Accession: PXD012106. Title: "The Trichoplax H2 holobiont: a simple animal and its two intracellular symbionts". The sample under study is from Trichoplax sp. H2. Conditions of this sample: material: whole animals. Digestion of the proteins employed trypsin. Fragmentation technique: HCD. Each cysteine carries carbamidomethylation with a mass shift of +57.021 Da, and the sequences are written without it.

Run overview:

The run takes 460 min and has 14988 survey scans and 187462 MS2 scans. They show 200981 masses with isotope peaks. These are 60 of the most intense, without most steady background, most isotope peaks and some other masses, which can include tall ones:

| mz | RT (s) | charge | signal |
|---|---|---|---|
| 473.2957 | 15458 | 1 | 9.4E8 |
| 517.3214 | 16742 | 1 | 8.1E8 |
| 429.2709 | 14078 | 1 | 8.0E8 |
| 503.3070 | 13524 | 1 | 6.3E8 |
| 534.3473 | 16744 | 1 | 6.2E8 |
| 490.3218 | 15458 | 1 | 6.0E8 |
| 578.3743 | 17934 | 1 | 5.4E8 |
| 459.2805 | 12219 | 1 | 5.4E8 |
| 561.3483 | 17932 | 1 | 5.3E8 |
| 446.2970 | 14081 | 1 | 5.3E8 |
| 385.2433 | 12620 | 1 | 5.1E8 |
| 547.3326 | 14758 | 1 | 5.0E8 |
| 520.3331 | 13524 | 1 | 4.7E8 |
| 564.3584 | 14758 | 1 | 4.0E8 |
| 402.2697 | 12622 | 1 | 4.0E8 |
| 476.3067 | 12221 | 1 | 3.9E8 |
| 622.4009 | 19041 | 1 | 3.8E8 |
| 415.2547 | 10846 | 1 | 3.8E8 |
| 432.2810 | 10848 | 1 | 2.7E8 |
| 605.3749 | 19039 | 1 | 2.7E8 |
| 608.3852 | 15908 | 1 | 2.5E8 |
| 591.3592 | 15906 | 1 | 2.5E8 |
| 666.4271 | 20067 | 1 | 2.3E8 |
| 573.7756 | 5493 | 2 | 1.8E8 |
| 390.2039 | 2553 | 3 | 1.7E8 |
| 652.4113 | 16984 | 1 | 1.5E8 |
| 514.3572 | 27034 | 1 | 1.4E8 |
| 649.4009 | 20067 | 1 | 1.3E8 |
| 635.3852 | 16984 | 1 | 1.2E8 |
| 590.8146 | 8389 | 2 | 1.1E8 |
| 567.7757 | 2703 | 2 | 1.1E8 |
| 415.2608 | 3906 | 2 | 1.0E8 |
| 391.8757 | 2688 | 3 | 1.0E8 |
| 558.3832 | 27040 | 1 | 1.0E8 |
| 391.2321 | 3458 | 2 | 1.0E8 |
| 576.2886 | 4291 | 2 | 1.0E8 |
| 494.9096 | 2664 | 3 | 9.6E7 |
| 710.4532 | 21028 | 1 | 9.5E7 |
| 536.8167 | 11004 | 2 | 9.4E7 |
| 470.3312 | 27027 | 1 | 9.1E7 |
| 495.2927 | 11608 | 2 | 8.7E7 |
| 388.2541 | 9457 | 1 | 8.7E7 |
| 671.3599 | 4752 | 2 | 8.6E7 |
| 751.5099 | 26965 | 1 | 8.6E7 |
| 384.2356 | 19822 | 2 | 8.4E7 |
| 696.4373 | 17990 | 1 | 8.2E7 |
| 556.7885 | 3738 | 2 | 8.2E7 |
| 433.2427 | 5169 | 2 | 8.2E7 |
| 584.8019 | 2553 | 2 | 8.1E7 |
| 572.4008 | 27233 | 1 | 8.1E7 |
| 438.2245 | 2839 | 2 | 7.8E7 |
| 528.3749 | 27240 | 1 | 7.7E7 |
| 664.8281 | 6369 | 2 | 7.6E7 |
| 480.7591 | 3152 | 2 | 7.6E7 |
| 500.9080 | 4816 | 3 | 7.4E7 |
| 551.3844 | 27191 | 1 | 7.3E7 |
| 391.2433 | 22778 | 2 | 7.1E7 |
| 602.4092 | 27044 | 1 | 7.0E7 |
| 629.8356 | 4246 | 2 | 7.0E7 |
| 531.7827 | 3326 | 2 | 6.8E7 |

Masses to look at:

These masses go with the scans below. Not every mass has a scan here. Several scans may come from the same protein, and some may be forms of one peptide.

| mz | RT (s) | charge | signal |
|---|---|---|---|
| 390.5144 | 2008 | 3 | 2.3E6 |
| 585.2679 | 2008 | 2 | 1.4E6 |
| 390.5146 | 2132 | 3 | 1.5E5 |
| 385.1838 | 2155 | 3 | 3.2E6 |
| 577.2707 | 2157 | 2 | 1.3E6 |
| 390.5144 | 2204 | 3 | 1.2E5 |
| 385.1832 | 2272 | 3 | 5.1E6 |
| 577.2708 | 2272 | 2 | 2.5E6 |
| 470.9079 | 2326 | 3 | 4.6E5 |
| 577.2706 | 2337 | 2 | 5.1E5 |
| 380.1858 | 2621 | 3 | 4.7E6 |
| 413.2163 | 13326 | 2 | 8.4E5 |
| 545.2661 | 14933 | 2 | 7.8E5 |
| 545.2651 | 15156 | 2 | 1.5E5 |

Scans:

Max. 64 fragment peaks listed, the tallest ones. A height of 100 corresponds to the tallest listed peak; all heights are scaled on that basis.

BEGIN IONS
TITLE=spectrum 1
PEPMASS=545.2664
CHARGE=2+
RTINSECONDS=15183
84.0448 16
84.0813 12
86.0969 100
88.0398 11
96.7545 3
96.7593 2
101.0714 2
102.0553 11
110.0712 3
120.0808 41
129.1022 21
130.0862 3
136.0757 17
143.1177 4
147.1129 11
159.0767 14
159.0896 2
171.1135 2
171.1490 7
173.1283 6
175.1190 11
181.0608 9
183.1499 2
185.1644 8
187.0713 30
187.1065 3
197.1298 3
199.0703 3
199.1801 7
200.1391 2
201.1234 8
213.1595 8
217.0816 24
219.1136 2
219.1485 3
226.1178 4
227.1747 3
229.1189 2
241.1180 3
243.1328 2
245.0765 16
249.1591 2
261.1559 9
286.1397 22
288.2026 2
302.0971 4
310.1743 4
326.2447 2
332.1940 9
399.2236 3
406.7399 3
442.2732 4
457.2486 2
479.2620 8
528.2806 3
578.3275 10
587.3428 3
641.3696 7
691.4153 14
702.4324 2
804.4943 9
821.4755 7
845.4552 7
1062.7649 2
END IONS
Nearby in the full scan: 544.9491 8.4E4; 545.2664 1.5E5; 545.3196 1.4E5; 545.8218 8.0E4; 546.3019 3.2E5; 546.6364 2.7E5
Interpreted peaks:
84.04 imm. E-H2O
84.08 imm. K-NH3
86.10 imm. L/I
88.04 a_1
102.06 imm. E
120.08 imm. F
129.10 y_1-H2O
130.09 y_1-NH3
136.08 imm. Y
147.11 y_1
217.08 a_2
219.11 internal AF
245.08 b_2
302.10 b_3
310.17 y_2
457.25 y_3
528.28 y_4
641.37 y_5
845.46 y_7
First choice: DEGFLAFYK [0.99]
Probable second peptide in the scan: DAVLLVFANK (2+, m/z 545.32): b_2 187.07, y_2 261.16, b_3 286.14, y_3 332.19, b_4 399.22, y_4 479.26, y_5 578.33, y_6 691.42, y_7 804.49

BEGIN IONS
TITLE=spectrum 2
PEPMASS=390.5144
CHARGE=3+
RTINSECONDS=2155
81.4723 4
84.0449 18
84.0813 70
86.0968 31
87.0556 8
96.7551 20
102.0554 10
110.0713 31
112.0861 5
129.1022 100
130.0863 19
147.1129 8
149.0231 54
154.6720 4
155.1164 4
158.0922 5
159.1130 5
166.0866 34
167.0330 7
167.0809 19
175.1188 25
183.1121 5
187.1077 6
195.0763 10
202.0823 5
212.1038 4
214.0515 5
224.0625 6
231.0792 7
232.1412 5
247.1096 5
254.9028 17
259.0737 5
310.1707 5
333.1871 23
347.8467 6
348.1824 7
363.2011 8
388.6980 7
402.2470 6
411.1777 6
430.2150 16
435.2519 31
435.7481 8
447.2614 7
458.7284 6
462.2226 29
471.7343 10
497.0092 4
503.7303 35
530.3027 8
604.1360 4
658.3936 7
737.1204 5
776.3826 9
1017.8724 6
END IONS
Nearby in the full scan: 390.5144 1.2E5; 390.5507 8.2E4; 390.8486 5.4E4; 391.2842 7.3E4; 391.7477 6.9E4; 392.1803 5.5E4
Interpreted peaks:
84.04 imm. E-H2O
84.08 imm. K-NH3
102.06 imm. E
112.09 imm. R-NH3
158.09 y_1-NH3
175.12 y_1
183.11 b_2-CH4SO
232.14 y_2
247.11 b_2
333.19 y_3
388.70 y_7++
462.22 y_4
776.38 y_7
First choice: VM[Oxidation]M[Oxidation]ADKETGR [0.90]

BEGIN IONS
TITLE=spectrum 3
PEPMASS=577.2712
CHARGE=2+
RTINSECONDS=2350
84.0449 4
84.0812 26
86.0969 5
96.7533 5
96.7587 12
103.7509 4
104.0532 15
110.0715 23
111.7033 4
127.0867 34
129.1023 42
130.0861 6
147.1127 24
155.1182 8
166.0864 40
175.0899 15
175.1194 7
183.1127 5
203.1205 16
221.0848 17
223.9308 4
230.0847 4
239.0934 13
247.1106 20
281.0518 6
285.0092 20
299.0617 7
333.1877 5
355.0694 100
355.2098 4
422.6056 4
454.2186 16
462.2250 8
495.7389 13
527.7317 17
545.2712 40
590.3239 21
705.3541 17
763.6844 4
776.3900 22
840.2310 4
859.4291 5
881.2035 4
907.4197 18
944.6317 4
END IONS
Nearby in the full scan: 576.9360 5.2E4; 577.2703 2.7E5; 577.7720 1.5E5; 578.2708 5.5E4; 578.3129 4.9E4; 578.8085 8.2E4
Relative to scan 2, the neutral mass is about 15.99 Da lighter. Recurring here: scan 2's b_2, y_1, y_3, y_4 and y_7.
Interpreted peaks:
84.04 imm. E-H2O
84.08 imm. K-NH3
104.05 imm. M
175.12 y_1
183.11 b_2-CH4SO
247.11 b_2
333.19 y_3
454.22 y_8++
462.23 y_4
495.74 y_9-CH4SO++
527.73 y_9++
545.27 precursor-CH4SO++
590.32 y_5
705.35 y_6
776.39 y_7
907.42 y_8
First choice: VM[Oxidation]MADKETGR [0.99]

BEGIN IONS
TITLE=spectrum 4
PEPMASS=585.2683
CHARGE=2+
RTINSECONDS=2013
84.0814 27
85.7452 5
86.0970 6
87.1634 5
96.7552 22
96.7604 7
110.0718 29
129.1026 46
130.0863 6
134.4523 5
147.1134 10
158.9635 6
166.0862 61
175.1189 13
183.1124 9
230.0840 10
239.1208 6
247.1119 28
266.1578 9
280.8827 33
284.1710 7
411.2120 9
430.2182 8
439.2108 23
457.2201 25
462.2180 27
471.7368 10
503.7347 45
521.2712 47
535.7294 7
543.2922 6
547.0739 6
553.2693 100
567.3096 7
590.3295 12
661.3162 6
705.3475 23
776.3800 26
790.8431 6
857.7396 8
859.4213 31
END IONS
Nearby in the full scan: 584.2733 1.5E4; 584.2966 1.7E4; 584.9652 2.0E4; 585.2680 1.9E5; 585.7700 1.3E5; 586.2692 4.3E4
Same neutral mass as scan 2, at another charge, but 2 min earlier. Shared peaks include that scan's b_2, y_1 and y_7.
Interpreted peaks:
84.08 imm. K-NH3
175.12 y_1
183.11 b_2-CH4SO
247.11 b_2
430.22 y_8-CH4SO++
462.22 y_8++
503.73 y_9-CH4SO++
535.73 y_9++
553.27 precursor-CH4SO++
590.33 y_5
705.35 y_6
776.38 y_7
859.42 y_8-CH4SO
First choice: VM[Oxidation]M[Oxidation]ADKETGR [0.99]

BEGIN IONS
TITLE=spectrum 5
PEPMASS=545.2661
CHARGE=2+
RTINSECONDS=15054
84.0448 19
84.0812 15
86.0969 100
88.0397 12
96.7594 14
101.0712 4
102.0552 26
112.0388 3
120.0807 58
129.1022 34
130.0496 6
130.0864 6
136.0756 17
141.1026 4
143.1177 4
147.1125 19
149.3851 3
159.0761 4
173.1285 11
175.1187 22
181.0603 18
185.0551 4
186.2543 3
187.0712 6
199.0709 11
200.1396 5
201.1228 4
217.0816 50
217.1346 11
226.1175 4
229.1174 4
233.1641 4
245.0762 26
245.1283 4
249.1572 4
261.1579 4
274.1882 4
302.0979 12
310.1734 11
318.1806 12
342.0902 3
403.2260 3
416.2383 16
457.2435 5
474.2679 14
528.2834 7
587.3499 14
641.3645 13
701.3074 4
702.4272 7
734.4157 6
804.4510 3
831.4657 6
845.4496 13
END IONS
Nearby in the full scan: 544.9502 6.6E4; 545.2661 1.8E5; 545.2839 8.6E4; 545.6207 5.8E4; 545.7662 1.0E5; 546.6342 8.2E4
Same precursor as scan 1, but 2 min earlier. Recurring here: that scan's b_2, b_3, y_1, y_2, y_3, y_4, y_5 and y_7.
Interpreted peaks:
84.04 imm. E-H2O
84.08 imm. K-NH3
86.10 imm. L/I
88.04 a_1
102.06 imm. E
120.08 imm. F
129.10 y_1-H2O
130.09 y_1-NH3
136.08 imm. Y
147.11 y_1
159.08 internal EG-CO
187.07 internal EG
217.08 a_2
233.16 internal FL-CO
245.08 b_2
261.16 internal FL
302.10 b_3
310.17 y_2
318.18 internal GFL
457.24 y_3
528.28 y_4
641.36 y_5
845.45 y_7
First choice: DEGFLAFYK [0.99]

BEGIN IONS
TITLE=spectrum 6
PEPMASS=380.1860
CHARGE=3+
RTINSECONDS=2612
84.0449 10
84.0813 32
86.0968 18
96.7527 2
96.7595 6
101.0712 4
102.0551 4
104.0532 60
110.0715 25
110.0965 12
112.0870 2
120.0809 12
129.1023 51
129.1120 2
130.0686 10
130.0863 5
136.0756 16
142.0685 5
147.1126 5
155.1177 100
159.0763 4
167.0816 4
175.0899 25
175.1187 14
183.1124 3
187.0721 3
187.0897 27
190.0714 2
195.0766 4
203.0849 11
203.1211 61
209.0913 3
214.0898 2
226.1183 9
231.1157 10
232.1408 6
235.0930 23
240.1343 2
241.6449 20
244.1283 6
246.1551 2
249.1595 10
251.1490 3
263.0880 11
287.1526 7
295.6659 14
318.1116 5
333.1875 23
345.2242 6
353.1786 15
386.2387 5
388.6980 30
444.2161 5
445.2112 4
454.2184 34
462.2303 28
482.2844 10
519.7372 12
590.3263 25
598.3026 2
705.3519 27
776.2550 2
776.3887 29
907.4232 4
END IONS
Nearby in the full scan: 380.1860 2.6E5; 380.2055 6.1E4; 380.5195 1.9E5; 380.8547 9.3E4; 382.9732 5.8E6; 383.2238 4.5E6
Interpreted peaks:
84.04 imm. E-H2O
84.08 imm. K-NH3
102.06 imm. E
104.05 imm. M
112.09 imm. R-NH3
129.11 imm. R
159.08 internal TG
175.09 internal MA-CO
175.12 y_1
187.07 internal AD
203.08 internal MA
203.12 a_2
231.12 b_2
232.14 y_2
235.09 internal MM-CO
244.13 internal DK
263.09 internal MM
287.15 y_5-NH3++
295.67 y_5++
318.11 internal MAD
333.19 y_3
353.18 y_6++
388.70 y_7++
444.22 y_4-H2O
454.22 y_8++
462.23 y_4
519.74 y_9++
590.33 y_5
705.35 y_6
776.39 y_7
907.42 y_8
First choice: VMMADKETGR at M+1 [0.99]

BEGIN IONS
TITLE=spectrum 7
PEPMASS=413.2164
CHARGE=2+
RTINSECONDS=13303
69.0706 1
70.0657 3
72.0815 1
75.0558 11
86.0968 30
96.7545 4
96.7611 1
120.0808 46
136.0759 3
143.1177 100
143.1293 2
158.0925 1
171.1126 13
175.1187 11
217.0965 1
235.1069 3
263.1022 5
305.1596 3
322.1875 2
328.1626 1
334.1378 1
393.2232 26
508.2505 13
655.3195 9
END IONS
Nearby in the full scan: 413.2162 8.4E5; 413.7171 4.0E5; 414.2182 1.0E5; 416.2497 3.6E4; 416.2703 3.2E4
Interpreted peaks:
86.10 imm. L/I
120.08 imm. F
143.12 a_2
158.09 y_1-NH3
171.11 b_2
175.12 y_1
235.11 internal FD-CO
263.10 internal FD
305.16 y_2-NH3
322.19 y_2
328.16 y_5++
334.14 internal FDA
393.22 y_3
508.25 y_4
655.32 y_5
First choice: GIFDAFR [0.99]

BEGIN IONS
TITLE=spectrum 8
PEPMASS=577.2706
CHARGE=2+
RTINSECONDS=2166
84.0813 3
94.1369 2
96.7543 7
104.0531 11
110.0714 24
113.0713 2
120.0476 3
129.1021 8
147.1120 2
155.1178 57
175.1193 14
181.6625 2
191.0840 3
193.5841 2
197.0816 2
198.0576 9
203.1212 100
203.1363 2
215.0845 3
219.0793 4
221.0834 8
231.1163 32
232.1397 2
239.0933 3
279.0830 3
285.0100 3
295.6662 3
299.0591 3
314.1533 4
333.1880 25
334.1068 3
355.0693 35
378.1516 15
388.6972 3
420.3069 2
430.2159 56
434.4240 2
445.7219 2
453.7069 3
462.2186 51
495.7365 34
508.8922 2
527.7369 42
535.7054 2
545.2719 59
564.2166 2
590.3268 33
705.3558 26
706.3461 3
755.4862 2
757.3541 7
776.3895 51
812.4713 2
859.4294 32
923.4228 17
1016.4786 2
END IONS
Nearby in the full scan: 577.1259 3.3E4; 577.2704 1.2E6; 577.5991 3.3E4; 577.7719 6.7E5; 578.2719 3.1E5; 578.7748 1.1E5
The same precursor as scan 3, but 3 min earlier. A modification may sit on another residue here, which would move the fragments between the two sites. The peaks in common include that scan's y_1, y_3, y_5, y_6, y_7 and y_9++.
Interpreted peaks:
84.08 imm. K-NH3
104.05 imm. M
175.12 y_1
191.08 internal M[Oxidation]A-CO
203.12 a_2
219.08 internal M[Oxidation]A
231.12 b_2
232.14 y_2
279.08 internal MM[Oxidation]
295.67 y_5++
314.15 b_3-CH4SO
333.19 y_3
334.11 internal M[Oxidation]AD
378.15 b_3
388.70 y_7++
430.22 y_8-CH4SO++
453.71 y_8-NH3++
462.22 y_8++
495.74 y_9-CH4SO++
527.74 y_9++
545.27 precursor-CH4SO++
564.22 b_5
590.33 y_5
705.36 y_6
757.35 b_7-CH4SO
776.39 y_7
859.43 y_8-CH4SO
923.42 y_8
First choice: VMM[Oxidation]ADKETGR [0.99]

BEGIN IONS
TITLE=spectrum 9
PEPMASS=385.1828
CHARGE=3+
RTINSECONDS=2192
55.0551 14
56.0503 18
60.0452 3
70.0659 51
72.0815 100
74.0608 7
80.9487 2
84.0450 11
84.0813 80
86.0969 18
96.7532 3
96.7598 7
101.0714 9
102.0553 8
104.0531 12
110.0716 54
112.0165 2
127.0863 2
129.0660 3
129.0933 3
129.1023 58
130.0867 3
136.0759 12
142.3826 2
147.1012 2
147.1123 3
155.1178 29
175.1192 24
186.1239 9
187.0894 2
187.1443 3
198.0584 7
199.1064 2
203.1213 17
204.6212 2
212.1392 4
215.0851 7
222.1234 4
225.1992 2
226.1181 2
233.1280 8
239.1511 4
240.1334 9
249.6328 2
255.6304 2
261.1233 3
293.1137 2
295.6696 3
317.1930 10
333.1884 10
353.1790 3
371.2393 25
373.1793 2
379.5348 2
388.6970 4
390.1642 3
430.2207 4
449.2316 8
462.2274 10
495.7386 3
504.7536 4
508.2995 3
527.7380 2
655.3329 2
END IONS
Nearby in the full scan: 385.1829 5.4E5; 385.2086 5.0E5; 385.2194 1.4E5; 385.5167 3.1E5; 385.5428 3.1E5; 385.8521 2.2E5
Same neutral mass as scan 8, at another charge and at about the same time. Recurring here: scan 8's y_1, y_3, y_5++, y_7++ and y_9++.
Interpreted peaks:
72.08 imm. V
74.06 imm. T
84.05 imm. E-H2O
84.08 imm. K-NH3
102.06 imm. E
104.05 imm. M
175.12 y_1
203.12 a_2
295.67 y_5++
333.19 y_3
353.18 y_6++
388.70 y_7++
462.23 y_4
495.74 y_9-CH4SO++
527.74 y_9++
First choice: VMM[Oxidation]ADKETGR [0.90]; alternatively VM[Oxidation]MADKETGR [0.10]

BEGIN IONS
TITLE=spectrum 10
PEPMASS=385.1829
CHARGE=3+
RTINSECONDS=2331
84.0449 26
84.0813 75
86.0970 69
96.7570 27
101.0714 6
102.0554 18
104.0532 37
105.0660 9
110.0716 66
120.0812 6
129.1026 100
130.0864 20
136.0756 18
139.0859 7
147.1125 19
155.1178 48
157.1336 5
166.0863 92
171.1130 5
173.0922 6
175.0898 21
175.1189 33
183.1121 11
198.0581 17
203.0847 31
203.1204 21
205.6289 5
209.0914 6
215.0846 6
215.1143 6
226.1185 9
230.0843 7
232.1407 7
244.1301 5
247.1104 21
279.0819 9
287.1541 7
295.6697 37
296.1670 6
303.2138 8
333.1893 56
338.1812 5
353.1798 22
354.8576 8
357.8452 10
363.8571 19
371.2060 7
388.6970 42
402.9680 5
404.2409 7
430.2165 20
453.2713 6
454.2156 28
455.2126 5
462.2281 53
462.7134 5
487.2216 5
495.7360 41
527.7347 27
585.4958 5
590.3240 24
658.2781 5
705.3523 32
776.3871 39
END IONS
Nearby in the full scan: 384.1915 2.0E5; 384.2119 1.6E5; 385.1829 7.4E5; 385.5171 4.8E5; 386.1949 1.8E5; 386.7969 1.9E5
The same neutral mass as scan 8, in a different charge state, but 3 min later. A modification may sit on another residue here, which would move the fragments between the two sites. Recurring here: that scan's y_2, y_3, y_5, y_5++, y_6, y_7, y_7++ and y_9++.
Interpreted peaks:
84.04 imm. E-H2O
84.08 imm. K-NH3
102.06 imm. E
104.05 imm. M
175.12 y_1
183.11 b_2-CH4SO
215.11 y_2-NH3
232.14 y_2
247.11 b_2
287.15 y_5-NH3++
295.67 y_5++
333.19 y_3
353.18 y_6++
388.70 y_7++
454.22 y_8++
462.23 y_4
495.74 y_9-CH4SO++
527.73 y_9++
590.32 y_5
705.35 y_6
776.39 y_7
First choice: VM[Oxidation]MADKETGR [0.99]

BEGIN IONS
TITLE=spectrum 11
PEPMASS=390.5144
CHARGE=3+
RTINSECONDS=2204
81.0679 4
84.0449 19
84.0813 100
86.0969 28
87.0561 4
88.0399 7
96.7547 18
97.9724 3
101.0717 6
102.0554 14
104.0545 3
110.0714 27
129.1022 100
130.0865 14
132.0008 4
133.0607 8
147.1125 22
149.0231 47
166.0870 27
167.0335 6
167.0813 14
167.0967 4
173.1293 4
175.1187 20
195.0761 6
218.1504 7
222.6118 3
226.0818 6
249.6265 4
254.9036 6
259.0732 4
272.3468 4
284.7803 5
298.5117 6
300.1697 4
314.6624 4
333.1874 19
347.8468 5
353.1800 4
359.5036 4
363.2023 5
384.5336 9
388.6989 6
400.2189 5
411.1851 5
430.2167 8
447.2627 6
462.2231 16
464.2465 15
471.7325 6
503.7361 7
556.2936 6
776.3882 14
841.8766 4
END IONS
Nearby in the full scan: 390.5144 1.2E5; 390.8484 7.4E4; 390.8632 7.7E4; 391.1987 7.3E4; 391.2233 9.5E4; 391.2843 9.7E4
Same precursor as scan 2. Recurring here: scan 2's y_1, y_3, y_4, y_7 and y_7++.
Interpreted peaks:
84.04 imm. E-H2O
84.08 imm. K-NH3
88.04 imm. D
102.06 imm. E
104.05 imm. M
167.10 y_3++
175.12 y_1
222.61 y_4-H2O++
333.19 y_3
353.18 y_6++
388.70 y_7++
462.22 y_4
776.39 y_7
First choice: VM[Oxidation]M[Oxidation]ADKETGR [0.90]

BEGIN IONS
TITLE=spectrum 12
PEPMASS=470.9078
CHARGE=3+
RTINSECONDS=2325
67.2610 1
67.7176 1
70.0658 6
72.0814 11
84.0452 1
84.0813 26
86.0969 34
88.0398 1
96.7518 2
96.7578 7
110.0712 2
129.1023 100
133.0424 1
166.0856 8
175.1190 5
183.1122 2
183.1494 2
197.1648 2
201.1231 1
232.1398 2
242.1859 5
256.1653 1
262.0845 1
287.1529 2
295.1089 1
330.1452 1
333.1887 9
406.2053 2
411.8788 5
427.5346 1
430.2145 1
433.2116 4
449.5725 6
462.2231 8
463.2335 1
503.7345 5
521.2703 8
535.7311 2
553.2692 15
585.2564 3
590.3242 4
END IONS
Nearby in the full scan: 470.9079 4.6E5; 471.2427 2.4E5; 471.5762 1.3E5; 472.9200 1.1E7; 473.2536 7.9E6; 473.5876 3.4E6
Relative to scan 4, the neutral mass is about 241.18 Da heavier. Recurring here: scan 4's y_1, y_5 and y_9++.
Interpreted peaks:
72.08 imm. V
84.05 imm. E-H2O
84.08 imm. K-NH3
86.10 imm. L/I
88.04 imm. D
175.12 y_1
232.14 y_2
242.19 b_2
287.15 y_5-NH3++
333.19 y_3
433.21 y_11+++
449.57 precursor-CH4SO+++
462.22 y_4
503.73 y_9-CH4SO++
535.73 y_9++
553.27 y_10-CH4SO++
585.26 y_10++
590.32 y_5
First choice: LKVM[Oxidation]M[Oxidation]ADKETGR [0.99]

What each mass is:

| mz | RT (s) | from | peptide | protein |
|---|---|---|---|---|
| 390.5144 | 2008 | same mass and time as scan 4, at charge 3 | VM[Oxidation]M[Oxidation]ADKETGR | Solute carrier family 25 member 43 (B3RW99) |
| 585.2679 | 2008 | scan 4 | VM[Oxidation]M[Oxidation]ADKETGR | Solute carrier family 25 member 43 (B3RW99) |
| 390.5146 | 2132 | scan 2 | VM[Oxidation]M[Oxidation]ADKETGR | Solute carrier family 25 member 43 (B3RW99) |
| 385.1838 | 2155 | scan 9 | VMM[Oxidation]ADKETGR (site uncertain) | Solute carrier family 25 member 43 (B3RW99) |
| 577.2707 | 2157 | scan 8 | VMM[Oxidation]ADKETGR | Solute carrier family 25 member 43 (B3RW99) |
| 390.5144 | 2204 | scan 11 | VM[Oxidation]M[Oxidation]ADKETGR | Solute carrier family 25 member 43 (B3RW99) |
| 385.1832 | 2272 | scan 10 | VM[Oxidation]MADKETGR | Solute carrier family 25 member 43 (B3RW99) |
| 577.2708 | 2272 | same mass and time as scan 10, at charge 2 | VM[Oxidation]MADKETGR | Solute carrier family 25 member 43 (B3RW99) |
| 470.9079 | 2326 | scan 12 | LKVM[Oxidation]M[Oxidation]ADKETGR | Solute carrier family 25 member 43 (B3RW99) |
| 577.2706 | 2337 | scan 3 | VM[Oxidation]MADKETGR | Solute carrier family 25 member 43 (B3RW99) |
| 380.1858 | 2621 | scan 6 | VMMADKETGR at M+1 | Solute carrier family 25 member 43 (B3RW99) |
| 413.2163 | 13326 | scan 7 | GIFDAFR | Solute carrier family 25 member 43 (B3RW99) |
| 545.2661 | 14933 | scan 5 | DEGFLAFYK | Solute carrier family 25 member 43 (B3RW99) |
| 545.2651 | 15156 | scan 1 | DEGFLAFYK | Solute carrier family 25 member 43 (B3RW99) |

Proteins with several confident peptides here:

- Scans 1, 2, 3, 4, 5, 6, 7, 8, 9, 10, 11 and 12: 4 peptides of Solute carrier family 25 member 43 (TRIADDRAFT_36034, B3RW99, Trichoplax adhaerens). These scans cover residues 92-103, 148-154 and 159-167 of its 333 residues.